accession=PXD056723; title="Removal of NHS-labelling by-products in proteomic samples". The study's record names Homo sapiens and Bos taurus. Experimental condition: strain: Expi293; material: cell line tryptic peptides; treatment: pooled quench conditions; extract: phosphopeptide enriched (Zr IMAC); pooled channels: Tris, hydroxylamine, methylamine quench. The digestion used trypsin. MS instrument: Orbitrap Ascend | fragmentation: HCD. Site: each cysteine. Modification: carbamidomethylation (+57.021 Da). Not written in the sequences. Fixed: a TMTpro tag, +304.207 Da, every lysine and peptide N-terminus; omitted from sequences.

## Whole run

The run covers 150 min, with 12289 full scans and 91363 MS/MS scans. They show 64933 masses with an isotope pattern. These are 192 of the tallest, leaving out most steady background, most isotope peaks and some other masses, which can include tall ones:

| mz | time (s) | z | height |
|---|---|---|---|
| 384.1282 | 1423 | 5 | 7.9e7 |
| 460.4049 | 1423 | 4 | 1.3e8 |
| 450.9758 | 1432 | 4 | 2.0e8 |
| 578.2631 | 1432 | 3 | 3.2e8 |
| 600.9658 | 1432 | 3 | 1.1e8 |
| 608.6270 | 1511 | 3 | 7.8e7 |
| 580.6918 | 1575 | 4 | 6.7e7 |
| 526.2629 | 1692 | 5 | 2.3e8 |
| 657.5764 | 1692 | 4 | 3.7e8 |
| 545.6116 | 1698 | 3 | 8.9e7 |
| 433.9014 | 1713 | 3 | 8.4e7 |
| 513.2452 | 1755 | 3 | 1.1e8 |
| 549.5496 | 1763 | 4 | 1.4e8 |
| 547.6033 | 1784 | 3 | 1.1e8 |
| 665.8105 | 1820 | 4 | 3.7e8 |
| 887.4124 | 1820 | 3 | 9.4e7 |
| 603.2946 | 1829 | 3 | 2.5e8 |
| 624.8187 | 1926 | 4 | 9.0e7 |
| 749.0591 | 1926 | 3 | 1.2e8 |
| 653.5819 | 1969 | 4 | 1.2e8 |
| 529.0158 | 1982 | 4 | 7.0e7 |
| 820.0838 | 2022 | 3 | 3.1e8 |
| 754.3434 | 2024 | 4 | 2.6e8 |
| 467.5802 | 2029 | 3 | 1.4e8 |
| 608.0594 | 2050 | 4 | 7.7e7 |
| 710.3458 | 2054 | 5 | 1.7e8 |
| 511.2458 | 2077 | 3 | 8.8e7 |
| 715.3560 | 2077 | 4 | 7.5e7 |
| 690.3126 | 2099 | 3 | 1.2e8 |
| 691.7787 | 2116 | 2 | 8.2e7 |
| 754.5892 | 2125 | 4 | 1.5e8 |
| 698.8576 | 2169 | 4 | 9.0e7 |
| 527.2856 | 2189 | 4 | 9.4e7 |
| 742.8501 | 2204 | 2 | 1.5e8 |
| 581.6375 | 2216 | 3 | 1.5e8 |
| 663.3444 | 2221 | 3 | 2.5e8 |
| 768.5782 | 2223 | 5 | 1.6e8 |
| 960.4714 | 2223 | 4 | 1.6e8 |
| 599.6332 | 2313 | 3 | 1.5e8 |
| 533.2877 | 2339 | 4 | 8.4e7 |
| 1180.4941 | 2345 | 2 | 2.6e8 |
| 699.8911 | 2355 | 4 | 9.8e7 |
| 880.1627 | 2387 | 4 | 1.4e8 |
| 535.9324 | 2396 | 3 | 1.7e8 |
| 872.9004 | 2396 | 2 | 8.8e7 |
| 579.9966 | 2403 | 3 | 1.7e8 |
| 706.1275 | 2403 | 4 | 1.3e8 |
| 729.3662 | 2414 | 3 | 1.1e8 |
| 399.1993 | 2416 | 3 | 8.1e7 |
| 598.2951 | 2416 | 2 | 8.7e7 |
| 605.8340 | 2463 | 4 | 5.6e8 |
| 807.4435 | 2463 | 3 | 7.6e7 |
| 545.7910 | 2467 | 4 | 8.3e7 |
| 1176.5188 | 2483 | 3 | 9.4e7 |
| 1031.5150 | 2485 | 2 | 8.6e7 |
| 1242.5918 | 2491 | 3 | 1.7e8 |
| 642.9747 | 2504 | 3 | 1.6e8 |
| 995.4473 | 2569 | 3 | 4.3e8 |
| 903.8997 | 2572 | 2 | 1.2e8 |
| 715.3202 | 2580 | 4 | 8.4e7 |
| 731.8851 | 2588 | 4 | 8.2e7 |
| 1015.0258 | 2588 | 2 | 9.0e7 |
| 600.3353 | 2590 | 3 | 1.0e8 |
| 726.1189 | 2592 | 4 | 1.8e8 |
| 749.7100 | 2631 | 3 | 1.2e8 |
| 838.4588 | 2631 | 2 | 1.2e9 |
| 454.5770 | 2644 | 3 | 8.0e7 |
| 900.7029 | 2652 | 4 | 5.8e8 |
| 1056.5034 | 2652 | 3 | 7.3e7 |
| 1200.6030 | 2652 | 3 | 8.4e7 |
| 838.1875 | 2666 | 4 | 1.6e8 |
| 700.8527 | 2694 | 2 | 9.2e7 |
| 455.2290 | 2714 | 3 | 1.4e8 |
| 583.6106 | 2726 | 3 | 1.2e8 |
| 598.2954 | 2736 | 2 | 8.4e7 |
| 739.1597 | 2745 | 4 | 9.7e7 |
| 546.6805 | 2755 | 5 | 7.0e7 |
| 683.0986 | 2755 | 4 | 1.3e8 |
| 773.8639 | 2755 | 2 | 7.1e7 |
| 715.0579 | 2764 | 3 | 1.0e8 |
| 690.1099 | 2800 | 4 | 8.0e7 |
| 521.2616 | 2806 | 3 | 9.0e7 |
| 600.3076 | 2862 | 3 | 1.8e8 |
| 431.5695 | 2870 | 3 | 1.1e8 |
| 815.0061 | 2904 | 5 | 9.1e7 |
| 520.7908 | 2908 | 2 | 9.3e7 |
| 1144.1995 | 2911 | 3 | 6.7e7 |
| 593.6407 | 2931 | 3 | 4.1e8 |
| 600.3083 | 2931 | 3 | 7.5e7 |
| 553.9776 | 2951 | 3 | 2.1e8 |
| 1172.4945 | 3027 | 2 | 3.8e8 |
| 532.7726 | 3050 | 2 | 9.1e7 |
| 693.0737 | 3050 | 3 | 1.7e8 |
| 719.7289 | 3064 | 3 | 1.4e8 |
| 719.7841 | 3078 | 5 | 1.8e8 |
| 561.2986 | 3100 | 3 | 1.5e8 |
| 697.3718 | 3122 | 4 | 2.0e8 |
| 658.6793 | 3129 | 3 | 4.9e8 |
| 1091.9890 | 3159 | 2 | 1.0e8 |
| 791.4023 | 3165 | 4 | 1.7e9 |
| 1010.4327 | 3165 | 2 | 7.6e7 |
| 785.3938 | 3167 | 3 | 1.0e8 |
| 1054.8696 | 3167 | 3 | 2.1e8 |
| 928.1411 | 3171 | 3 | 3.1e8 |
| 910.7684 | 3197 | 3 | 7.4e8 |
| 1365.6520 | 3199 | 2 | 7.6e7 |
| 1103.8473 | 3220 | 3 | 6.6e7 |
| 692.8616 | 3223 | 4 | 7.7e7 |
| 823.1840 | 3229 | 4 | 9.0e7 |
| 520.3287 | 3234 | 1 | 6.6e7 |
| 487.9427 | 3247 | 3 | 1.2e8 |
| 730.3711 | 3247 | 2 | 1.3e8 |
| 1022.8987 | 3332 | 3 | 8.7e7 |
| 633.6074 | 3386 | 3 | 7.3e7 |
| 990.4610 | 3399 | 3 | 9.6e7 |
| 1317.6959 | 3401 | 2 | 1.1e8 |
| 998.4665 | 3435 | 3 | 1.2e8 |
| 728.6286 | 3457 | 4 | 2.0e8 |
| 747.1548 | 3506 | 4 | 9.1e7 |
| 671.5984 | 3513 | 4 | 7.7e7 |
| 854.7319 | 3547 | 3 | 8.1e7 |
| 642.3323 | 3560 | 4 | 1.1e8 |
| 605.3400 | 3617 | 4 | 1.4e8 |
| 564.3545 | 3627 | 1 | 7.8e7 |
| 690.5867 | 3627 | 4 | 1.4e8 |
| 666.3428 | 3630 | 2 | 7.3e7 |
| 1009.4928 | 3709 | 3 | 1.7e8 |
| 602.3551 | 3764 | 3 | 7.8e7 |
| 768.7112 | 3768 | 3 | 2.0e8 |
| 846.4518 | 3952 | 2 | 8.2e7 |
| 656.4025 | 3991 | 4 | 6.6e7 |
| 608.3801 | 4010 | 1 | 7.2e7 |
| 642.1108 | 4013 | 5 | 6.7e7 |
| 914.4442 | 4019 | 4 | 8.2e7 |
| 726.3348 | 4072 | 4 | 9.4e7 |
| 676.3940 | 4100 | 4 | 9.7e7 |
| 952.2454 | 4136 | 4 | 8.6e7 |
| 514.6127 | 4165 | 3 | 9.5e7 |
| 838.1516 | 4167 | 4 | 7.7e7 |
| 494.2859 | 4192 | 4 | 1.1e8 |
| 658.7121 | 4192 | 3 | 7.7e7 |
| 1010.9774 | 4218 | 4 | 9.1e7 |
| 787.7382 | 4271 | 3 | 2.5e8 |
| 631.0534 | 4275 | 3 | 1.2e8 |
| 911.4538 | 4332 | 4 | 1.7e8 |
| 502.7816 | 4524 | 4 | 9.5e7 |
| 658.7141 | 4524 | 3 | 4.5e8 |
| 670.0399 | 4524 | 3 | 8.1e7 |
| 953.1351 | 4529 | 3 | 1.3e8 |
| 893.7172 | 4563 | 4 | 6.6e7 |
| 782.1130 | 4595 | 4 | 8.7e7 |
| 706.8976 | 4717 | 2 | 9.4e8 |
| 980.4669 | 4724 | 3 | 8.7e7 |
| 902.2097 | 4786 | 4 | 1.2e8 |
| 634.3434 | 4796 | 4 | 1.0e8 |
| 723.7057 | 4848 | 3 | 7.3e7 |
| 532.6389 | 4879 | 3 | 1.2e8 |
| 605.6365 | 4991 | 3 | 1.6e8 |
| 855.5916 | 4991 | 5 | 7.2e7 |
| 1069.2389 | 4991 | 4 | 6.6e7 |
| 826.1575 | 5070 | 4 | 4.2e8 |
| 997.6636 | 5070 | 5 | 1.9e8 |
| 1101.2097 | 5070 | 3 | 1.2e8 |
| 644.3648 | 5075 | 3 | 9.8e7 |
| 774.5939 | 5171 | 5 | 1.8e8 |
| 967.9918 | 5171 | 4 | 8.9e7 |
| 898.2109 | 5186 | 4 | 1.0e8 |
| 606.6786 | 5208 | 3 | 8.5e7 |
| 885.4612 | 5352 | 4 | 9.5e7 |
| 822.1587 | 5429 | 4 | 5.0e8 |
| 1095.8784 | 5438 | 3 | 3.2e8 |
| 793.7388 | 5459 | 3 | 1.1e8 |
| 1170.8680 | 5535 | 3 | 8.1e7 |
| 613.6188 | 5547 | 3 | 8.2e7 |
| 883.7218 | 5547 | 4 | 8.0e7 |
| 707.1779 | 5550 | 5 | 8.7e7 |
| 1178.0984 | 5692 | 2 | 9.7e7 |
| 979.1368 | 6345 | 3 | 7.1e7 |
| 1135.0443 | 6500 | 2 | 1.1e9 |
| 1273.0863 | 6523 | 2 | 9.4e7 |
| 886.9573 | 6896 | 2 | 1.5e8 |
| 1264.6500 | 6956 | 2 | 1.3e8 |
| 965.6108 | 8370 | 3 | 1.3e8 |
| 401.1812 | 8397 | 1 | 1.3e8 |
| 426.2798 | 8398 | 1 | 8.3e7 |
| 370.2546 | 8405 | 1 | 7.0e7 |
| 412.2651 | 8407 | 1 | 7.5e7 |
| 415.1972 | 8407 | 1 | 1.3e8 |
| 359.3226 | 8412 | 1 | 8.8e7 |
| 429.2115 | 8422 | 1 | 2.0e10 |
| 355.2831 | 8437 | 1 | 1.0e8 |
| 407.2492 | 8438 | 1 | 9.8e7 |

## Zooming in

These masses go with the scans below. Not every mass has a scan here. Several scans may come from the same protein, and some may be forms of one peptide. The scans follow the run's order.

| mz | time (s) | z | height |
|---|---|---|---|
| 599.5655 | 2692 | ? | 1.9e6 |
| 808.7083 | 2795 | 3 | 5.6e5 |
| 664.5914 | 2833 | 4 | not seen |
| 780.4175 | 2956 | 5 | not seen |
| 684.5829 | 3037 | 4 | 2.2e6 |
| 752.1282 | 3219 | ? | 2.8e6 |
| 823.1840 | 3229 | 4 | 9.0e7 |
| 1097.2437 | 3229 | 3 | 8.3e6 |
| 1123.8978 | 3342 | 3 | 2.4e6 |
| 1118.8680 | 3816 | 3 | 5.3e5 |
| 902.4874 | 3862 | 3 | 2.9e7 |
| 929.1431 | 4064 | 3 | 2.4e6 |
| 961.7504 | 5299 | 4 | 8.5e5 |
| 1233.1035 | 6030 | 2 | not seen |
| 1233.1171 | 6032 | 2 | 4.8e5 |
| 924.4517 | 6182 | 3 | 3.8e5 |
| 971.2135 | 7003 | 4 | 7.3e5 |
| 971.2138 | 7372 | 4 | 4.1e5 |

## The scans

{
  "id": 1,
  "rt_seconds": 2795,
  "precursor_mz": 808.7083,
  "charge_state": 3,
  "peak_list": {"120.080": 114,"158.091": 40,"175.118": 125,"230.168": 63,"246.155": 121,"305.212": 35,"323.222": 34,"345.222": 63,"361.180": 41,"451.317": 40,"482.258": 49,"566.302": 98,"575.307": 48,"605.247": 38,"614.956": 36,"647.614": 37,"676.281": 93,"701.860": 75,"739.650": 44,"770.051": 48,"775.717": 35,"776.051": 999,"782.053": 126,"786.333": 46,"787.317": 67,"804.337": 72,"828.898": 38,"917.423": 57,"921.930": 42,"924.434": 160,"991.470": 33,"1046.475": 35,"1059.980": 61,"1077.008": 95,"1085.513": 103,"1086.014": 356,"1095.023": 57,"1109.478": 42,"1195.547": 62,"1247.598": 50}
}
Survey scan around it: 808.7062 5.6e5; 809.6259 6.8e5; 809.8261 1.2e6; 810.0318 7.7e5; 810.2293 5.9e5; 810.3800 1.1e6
Peptide call: AETNSRVS[+79.9663]GVDGYETEGIR
How sure: likely, 80%
Also possible: AETNS[+79.9663]RVSGVDGYETEGIR (unlikely, 5%); other (unlikely, 15%)
Labelled peaks under the best match: 158.091: y1-NH3; 175.118: y1; 305.212: cleaved tag; 345.222: y3; 482.258: b6++; 566.302: b8-H3PO4++; 575.307: y5; 701.860: b11-H3PO4++; 776.051: prec-H3PO4+++; 924.434: y8; 991.470: b16-H3PO4++; 1195.547: y11

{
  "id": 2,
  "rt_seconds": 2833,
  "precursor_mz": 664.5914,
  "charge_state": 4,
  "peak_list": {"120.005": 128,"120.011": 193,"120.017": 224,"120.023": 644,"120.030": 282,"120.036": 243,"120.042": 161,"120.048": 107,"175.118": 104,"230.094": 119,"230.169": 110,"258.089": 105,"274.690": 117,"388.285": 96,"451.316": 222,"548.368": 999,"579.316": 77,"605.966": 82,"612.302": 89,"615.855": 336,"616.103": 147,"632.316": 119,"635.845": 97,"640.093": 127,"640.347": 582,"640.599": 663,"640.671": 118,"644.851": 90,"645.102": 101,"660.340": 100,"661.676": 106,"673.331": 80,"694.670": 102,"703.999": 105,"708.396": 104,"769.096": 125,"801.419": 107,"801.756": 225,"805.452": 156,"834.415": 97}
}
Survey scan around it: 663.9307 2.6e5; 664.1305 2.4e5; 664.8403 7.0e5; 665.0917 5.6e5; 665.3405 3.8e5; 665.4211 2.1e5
Peptide call: SFTNFRNGTS[+79.9663]IIQPCPK
How sure: possible, 55%
Also possible: SFTNFRNGT[+79.9663]SIIQPCPK (unlikely, 20%); S[+79.9663]FTNFRNGTSIIQPCPK (unlikely, 10%); SFT[+79.9663]NFRNGTSIIQPCPK (unlikely, 5%)
Labelled peaks under the best match: 274.690: y2++; 451.316: y1; 548.368: y2; 640.093: prec-H3PO4++++; 660.340: prec-NH3++++; 708.396: y3; 805.452: y4

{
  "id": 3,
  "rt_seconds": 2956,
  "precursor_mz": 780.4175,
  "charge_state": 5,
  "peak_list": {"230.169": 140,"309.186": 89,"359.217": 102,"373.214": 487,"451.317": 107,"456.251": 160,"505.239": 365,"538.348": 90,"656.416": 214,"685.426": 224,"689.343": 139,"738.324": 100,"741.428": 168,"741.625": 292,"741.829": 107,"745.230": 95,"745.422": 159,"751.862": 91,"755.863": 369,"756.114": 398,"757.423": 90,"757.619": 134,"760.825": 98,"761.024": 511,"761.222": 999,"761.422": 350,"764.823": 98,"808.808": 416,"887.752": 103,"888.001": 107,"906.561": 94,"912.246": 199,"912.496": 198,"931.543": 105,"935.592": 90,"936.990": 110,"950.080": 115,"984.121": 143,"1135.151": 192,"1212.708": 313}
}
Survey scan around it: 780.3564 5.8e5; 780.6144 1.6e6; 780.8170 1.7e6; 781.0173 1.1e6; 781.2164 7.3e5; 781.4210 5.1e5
Peptide call: unassigned

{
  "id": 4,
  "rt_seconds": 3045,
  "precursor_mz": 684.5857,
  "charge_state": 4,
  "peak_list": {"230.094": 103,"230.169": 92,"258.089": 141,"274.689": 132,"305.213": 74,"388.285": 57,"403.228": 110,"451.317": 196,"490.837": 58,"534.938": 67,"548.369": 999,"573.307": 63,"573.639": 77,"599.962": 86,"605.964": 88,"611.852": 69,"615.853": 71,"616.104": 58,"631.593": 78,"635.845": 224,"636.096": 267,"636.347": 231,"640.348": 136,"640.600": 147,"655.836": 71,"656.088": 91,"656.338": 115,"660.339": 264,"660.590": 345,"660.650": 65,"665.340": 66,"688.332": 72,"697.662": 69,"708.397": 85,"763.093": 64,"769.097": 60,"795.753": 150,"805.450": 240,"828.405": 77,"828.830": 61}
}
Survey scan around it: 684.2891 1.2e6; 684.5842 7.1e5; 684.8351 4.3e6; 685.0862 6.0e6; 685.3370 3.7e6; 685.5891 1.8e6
Peptide call: SFTNFRNGT[+79.9663]S[+79.9663]IIQPCPK
How sure: possible, 55%
Also possible: S[+79.9663]FTNFRNGTS[+79.9663]IIQPCPK (unlikely, 20%); SFT[+79.9663]NFRNGTS[+79.9663]IIQPCPK (unlikely, 15%); other (unlikely, 10%)
Labelled peaks under the best match: 274.689: y2++; 305.213: cleaved tag; 403.228: y4++; 451.317: y1; 548.369: y2; 656.338: b9-H3PO4++; 708.397: y3; 805.450: y4

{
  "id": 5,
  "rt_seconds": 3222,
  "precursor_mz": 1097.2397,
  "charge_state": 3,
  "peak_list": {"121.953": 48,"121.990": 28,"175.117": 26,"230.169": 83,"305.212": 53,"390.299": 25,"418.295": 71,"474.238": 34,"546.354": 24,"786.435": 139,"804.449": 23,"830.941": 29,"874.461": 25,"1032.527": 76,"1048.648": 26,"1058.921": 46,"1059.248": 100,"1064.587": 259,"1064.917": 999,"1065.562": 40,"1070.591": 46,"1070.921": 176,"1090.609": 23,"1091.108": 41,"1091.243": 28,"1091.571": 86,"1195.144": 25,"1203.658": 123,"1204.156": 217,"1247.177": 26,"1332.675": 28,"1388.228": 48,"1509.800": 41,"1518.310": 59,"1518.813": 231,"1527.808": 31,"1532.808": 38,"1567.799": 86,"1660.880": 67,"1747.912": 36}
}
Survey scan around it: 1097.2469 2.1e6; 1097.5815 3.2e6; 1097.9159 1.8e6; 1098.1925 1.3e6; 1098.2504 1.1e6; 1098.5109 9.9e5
Peptide call: LGAGGGS[+79.9663]PEKSPSAQELKEQGNR
How sure: probable, 90%
Also possible: nothing close
Labelled peaks: 175.117: y1; 305.212: cleaved tag; 390.299: a1; 418.295: b1; 474.238: y4; 546.354: b3; 786.435: b7-H3PO4; 830.941: y12++; 874.461: y13++; 1064.587: prec-H3PO4+++; 1090.609: y14++; 1091.108: y14++ isotope; 1091.243: prec-H2O+++; 1091.571: prec-NH3+++; 1195.144: y16-NH3++; 1203.658: y16++; 1204.156: y16++ isotope; 1660.880: y12; 1747.912: y13

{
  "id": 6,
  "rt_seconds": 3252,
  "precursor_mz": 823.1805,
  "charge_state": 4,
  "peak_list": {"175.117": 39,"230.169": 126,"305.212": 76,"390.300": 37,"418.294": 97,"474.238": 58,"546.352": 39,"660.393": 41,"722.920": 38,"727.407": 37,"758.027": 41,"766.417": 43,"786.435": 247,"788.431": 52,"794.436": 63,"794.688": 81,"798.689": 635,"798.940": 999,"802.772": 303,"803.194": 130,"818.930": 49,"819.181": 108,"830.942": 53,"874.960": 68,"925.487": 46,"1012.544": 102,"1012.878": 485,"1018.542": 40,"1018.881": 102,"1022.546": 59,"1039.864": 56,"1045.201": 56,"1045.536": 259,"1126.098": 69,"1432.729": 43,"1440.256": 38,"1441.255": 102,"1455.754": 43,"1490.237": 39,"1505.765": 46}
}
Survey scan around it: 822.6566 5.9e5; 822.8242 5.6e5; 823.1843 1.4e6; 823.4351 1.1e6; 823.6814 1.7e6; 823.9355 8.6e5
Same neutral mass as scan 5, in a different charge state and at about the same time. Recurring here: that scan's b1, b3, y1, y4 and y12++.
Peptide call: LGAGGGS[+79.9663]PEKSPSAQELKEQGNR
How sure: probable, 85%
Also possible: other (unlikely, 15%)
Labelled peaks: 175.117: y1; 305.212: cleaved tag; 390.300: a1; 418.294: b1; 474.238: y4; 546.352: b3; 660.393: b5; 722.920: b10-H3PO4++; 727.407: y14+++; 786.435: b7-H3PO4; 798.689: prec-H3PO4++++; 798.940: prec-H3PO4++++ isotope; 802.772: y16+++; 818.930: prec-NH3++++; 819.181: prec-NH3++++ isotope; 830.942: y12++; 1018.542: y6-NH3; 1022.546: b16-H3PO4++

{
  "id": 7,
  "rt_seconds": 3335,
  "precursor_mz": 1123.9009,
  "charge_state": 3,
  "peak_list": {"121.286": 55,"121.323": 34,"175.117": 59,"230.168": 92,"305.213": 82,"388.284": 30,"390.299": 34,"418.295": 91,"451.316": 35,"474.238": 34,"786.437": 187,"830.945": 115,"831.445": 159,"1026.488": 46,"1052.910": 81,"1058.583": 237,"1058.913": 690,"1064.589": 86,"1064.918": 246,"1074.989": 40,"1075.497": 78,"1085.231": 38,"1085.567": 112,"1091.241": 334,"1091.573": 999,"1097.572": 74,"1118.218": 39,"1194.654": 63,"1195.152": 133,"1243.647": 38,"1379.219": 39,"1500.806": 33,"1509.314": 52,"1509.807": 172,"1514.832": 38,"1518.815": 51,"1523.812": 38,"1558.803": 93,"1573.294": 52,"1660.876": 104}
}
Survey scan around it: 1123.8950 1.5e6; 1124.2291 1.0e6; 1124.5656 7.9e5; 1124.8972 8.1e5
Against scan 5, the neutral mass is about 79.98 Da heavier. The peaks in common include that scan's b1, y1, y4, y12 and y12++. Moved by the same mass, divided by the ion's charge: scan 5's y16++ to 1243.647.
Peptide call: LGAGGGS[+79.9663]PEKS[+79.9663]PSAQELKEQGNR
How sure: possible, 60%
Also possible: other (possible, 40%)
Labelled peaks: 175.117: y1; 305.213: cleaved tag; 390.299: a1; 418.295: b1; 474.238: y4; 786.437: b7-H3PO4; 830.945: y12++; 831.445: y12++ isotope; 1091.241: prec-H3PO4+++; 1091.573: prec-H3PO4+++ isotope; 1118.218: prec-NH3+++; 1194.654: y16-H3PO4++; 1195.152: y16-H3PO4++ isotope; 1243.647: y16++; 1660.876: y12

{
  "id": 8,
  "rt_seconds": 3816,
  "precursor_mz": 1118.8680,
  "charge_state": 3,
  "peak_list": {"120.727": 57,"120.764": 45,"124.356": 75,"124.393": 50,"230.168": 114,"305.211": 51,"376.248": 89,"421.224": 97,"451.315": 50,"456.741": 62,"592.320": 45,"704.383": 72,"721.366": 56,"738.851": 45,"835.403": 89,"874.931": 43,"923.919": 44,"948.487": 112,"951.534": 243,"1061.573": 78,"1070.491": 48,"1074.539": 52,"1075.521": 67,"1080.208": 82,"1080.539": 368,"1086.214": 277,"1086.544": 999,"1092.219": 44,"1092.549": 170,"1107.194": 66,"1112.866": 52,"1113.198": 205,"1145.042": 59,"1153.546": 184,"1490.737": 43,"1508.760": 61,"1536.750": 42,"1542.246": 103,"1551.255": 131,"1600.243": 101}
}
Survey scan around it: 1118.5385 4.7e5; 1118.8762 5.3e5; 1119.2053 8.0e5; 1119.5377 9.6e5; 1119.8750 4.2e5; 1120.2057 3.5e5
Peptide call: ASEENLLSSSSVPSADRDSS[+79.9663]PTTNSK
How sure: likely, 80%
Also possible: ASEENLLSSSSVPSADRDS[+79.9663]SPTTNSK (unlikely, 10%)
Labelled peaks under the best match: 305.211: cleaved tag; 376.248: b1; 451.315: y1; 592.320: b3; 721.366: b4; 738.851: y10++; 835.403: b5; 874.931: y14-H3PO4++; 923.919: y14++; 948.487: b6; 951.534: y6; 1061.573: b7; 1075.521: b18++; 1086.214: prec-H3PO4+++; 1086.544: prec-H3PO4+++ isotope; 1112.866: prec-H2O+++; 1113.198: prec-NH3+++; 1153.546: b20-H3PO4++; 1508.760: b12

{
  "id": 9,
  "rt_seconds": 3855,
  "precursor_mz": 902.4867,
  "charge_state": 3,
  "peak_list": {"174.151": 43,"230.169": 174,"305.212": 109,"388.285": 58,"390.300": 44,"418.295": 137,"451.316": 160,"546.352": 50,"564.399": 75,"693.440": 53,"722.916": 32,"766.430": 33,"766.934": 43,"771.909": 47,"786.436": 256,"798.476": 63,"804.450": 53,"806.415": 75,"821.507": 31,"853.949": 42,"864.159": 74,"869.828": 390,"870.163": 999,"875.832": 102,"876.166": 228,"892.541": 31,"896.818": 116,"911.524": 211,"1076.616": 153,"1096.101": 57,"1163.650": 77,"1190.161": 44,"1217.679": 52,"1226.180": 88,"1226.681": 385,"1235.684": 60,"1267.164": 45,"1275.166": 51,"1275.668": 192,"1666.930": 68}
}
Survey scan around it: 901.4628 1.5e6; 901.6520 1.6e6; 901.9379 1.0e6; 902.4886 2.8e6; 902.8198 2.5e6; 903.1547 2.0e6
Compared with scan 5, the neutral mass is about 584.26 Da lighter. Shared peaks include that scan's b1 and b3. Shifted by that mass, divided by the ion's charge: that scan's y12 to 1076.616 (y7 here), y13 to 1163.650 (y8 here), y14++ to 798.476 (y9++ here), y16++ to 911.524 (y11++ here).
Peptide call: LGAGGGS[+79.9663]PEKSPSAQELK
How sure: confident, 99%
Also possible: nothing close
Labelled peaks: 305.212: cleaved tag; 390.300: a1; 418.295: b1; 451.316: y1; 546.352: b3; 564.399: y2; 693.440: y3; 722.916: b10-H3PO4++; 766.430: b11-H3PO4++; 766.934: b11-H3PO4++ isotope; 771.909: b10++; 786.436: b7-H3PO4; 798.476: y9++; 806.415: b11-H2O++; 869.828: prec-H3PO4+++; 870.163: prec-H3PO4+++ isotope; 892.541: y5; 896.818: prec-NH3+++; 911.524: y11++; 1076.616: y7; 1163.650: y8

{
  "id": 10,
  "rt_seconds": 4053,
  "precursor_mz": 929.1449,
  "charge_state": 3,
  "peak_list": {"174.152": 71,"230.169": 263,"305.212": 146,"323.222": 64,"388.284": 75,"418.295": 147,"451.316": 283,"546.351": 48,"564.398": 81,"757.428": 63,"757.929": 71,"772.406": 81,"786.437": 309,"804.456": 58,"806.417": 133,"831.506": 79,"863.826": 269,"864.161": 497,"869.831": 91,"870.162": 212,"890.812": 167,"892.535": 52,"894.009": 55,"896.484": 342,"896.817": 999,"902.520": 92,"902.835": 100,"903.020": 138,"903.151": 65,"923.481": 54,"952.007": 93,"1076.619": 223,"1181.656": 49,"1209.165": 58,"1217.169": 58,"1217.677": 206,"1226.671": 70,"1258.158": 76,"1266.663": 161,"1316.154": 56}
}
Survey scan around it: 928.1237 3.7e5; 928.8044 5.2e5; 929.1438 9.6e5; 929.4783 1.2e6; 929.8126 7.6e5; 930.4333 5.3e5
Relative to scan 9, the neutral mass is about 79.97 Da heavier. Recurring here: that scan's b1, b3, y1, y2, y5 and y7.
Peptide call: LGAGGGS[+79.9663]PEKS[+79.9663]PSAQELK
How sure: probable, 90%
Also possible: nothing close
Labelled peaks: 305.212: cleaved tag; 418.295: b1; 451.316: y1; 546.351: b3; 564.398: y2; 786.437: b7-H3PO4; 806.417: b11-H3PO4++; 892.535: y5; 896.484: prec-H3PO4+++; 896.817: prec-H3PO4+++ isotope; 902.520: y11-H3PO4++; 903.020: y11-H3PO4++ isotope; 1076.619: y7

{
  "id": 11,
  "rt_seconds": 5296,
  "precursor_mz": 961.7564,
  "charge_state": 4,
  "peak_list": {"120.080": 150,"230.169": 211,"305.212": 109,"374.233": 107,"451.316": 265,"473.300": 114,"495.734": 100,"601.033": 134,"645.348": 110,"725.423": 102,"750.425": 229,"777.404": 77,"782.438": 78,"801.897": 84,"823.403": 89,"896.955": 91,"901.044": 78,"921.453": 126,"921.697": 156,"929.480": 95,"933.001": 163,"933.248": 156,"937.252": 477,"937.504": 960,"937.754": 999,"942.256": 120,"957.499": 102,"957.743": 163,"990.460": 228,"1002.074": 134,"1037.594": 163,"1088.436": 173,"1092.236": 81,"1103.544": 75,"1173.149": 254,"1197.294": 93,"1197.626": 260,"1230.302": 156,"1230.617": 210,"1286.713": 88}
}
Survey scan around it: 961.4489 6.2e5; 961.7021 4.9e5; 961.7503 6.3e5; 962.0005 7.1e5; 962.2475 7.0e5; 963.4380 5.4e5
Peptide call: no reliable match

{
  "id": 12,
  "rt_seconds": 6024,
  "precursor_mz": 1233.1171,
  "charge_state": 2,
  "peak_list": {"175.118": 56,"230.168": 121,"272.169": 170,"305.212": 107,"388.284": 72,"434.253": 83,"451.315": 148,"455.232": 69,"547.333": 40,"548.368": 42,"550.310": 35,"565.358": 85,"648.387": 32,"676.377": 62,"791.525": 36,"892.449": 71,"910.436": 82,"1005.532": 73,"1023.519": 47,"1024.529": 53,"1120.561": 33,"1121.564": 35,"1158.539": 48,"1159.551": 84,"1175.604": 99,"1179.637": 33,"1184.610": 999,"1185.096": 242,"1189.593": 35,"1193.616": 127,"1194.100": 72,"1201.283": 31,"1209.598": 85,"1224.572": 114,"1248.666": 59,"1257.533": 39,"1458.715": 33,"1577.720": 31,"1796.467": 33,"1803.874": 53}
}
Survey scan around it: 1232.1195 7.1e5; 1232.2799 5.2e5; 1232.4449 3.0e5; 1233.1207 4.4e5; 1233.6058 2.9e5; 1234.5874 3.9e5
Peptide call: EIESEIDS[+79.9663]EEELINK
How sure: probable, 90%
Also possible: nothing close
Labelled peaks: 305.212: cleaved tag; 434.253: b1; 451.315: y1; 547.333: b2; 565.358: y2; 648.387: a3; 676.377: b3; 791.525: y4; 892.449: b5; 1005.532: b6; 1120.561: b7; 1121.564: b7 isotope

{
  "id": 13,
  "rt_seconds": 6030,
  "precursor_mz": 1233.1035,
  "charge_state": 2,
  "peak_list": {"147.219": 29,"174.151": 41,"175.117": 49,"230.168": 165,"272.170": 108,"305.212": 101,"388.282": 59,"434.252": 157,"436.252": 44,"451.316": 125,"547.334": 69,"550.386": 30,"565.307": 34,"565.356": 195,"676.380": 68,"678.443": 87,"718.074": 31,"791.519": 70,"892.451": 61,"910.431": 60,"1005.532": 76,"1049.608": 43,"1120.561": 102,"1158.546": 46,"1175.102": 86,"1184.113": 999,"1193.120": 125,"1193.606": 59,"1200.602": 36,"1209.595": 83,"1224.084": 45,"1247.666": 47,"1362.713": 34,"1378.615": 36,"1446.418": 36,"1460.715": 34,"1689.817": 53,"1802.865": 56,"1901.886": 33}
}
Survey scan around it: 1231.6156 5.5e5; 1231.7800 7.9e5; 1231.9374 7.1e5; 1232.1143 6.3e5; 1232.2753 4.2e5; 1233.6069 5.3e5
Same precursor as scan 12 and at about the same time. The peaks in common include that scan's b2, b3, b5, b6, b7, y1, y2 and y4.
Peptide call: EIESEIDS[+79.9663]EEELINK
How sure: confident, 99%
Also possible: nothing close
Labelled peaks: 305.212: cleaved tag; 434.252: b1; 451.316: y1; 547.334: b2; 565.356: y2; 676.380: b3; 678.443: y3; 791.519: y4; 892.451: b5; 1005.532: b6; 1049.608: y6; 1120.561: b7; 1184.113: prec-H3PO4++; 1224.084: prec-H2O++; 1247.666: y8-H3PO4; 1362.713: y9-H3PO4; 1802.865: b13-H3PO4

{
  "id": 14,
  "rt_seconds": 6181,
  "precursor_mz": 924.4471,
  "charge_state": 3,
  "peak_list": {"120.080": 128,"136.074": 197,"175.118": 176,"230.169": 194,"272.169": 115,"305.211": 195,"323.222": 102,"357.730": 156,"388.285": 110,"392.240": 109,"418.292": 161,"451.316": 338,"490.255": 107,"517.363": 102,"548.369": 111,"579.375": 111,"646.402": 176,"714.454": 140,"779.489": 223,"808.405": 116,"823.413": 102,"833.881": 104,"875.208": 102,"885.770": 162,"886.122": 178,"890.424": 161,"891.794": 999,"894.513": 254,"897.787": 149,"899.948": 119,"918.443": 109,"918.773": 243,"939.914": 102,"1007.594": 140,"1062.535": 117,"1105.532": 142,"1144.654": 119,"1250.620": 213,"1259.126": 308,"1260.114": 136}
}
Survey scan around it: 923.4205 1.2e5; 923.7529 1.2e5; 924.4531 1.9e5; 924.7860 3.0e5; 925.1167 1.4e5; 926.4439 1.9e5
Peptide call: NESSS[+79.9663]SVQNYFHLDSLQK
How sure: unlikely, 25%
Also possible: NESS[+79.9663]SSVQNYFHLDSLQK (unlikely, 25%); NESSSS[+79.9663]VQNYFHLDSLQK (unlikely, 20%); NES[+79.9663]SSSVQNYFHLDSLQK (unlikely, 20%)
Labelled peaks under the best match: 120.080: imm(F); 136.074: imm(Y); 305.211: cleaved tag; 451.316: y1; 579.375: y2; 779.489: y4; 833.881: b12-H3PO4++; 890.424: b13-H3PO4++; 891.794: prec-H3PO4+++; 894.513: y5; 918.443: prec-H2O+++; 918.773: prec-NH3+++; 1007.594: y6; 1105.532: b8-H3PO4; 1144.654: y7

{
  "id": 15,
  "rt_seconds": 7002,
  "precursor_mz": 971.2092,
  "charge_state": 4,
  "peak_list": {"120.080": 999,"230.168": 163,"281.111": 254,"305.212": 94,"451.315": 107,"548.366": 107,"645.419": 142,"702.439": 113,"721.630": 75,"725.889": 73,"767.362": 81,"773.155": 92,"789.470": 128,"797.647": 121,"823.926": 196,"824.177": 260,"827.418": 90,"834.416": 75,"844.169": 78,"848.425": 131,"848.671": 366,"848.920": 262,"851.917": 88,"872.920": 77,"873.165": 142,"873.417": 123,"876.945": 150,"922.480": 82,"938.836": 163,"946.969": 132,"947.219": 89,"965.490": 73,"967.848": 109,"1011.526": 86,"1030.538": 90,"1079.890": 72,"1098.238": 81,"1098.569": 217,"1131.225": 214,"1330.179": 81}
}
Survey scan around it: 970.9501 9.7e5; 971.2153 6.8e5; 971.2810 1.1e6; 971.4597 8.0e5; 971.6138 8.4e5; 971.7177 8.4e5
Peptide call: AIRLT[+79.9663]PVDGGGCSTSCSSSGGGGTWGRSSGPPK
How sure: unlikely, 15%
Also possible: AIRLTPVDGGGCSTSCSSSGGGGTWGRS[+79.9663]SGPPK (unlikely, 10%); AIRLTPVDGGGCSTSCSS[+79.9663]SGGGGTWGRSSGPPK (unlikely, 5%); AIRLTPVDGGGCSTS[+79.9663]CSSSGGGGTWGRSSGPPK (unlikely, 5%); other (likely, 65%)
Labelled peaks under the best match: 305.212: cleaved tag; 451.315: y1; 548.366: y2; 645.419: y3; 702.439: y4; 789.470: y5

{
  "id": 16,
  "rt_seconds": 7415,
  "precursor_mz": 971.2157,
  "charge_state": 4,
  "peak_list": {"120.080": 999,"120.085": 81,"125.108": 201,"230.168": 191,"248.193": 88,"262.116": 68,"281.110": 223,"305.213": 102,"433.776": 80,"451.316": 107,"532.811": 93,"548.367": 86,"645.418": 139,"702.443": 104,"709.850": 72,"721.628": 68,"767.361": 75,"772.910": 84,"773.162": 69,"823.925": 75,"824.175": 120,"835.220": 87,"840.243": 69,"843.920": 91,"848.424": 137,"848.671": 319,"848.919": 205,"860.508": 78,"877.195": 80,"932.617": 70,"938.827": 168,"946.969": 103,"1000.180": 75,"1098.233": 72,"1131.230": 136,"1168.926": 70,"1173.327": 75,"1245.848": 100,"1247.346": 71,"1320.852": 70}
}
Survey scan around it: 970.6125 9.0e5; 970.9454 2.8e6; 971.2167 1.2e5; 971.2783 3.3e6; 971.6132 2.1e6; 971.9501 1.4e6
Peptide call: AIRLT[+79.9663]PVDGGGCSTSCSSSGGGGTWGRSSGPPK
How sure: unlikely, 10%
Also possible: AIRLTPVDGGGCSTSCSSSGGGGTWGRSS[+79.9663]GPPK (unlikely, 5%); AIRLTPVDGGGCSTSCSS[+79.9663]SGGGGTWGRSSGPPK (unlikely, 5%); AIRLTPVDGGGCSTSCSSS[+79.9663]GGGGTWGRSSGPPK (unlikely, 5%); other (likely, 75%)
Labelled peaks under the best match: 305.213: cleaved tag; 451.316: y1; 548.367: y2; 645.418: y3; 702.443: y4

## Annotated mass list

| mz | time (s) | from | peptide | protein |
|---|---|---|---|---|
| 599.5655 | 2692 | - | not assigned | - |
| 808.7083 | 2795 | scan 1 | AETNSRVS[+79.9663]GVDGYETEGIR (site uncertain) | MCM6 |
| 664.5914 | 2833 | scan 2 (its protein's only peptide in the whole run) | SFTNFRNGTS[+79.9663]IIQPCPK (site uncertain) | VPS52 (rests on one peptide) |
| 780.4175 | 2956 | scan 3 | not assigned | - |
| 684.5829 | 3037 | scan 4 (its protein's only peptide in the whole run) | SFTNFRNGT[+79.9663]S[+79.9663]IIQPCPK (site uncertain) | VPS52 (rests on one peptide) |
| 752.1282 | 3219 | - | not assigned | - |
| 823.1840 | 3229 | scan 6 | LGAGGGS[+79.9663]PEKSPSAQELKEQGNR | STUB1 |
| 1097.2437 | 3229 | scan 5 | LGAGGGS[+79.9663]PEKSPSAQELKEQGNR | STUB1 |
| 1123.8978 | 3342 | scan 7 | LGAGGGS[+79.9663]PEKS[+79.9663]PSAQELKEQGNR (uncertain) | STUB1, if the peptide is right |
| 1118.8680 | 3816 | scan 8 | ASEENLLSSSSVPSADRDSS[+79.9663]PTTNSK (site uncertain) | EIF4ENIF1 |
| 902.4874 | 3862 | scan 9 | LGAGGGS[+79.9663]PEKSPSAQELK | STUB1 |
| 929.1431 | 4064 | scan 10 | LGAGGGS[+79.9663]PEKS[+79.9663]PSAQELK | STUB1 |
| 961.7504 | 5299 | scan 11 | not assigned | - |
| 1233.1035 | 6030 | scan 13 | EIESEIDS[+79.9663]EEELINK | MCM6 |
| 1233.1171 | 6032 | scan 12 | EIESEIDS[+79.9663]EEELINK | MCM6 |
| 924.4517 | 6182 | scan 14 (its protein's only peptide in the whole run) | NESSS[+79.9663]SVQNYFHLDSLQK (site uncertain) | TRAK1 (rests on one peptide) |
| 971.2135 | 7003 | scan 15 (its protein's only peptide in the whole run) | AIRLT[+79.9663]PVDGGGCSTSCSSSGGGGTWGRSSGPPK (only a guess) | MAP3K10, if the peptide is right (rests on one peptide) |
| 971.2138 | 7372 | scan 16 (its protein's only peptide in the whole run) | AIRLT[+79.9663]PVDGGGCSTSCSSSGGGGTWGRSSGPPK (only a guess) | MAP3K10, if the peptide is right (rests on one peptide) |

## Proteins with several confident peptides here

- Scans 1, 12 and 13: 2 peptides of DNA replication licensing factor MCM6 (MCM6, Q14566). These scans cover residues 264-282 and 755-769 of its 821 residues.
- Scans 5, 6, 9 and 10: 2 peptides of E3 ubiquitin-protein ligase CHIP (STUB1, Q9UNE7). These scans cover residues 13-35 of its 303 residues. Scan 7 may belong here too.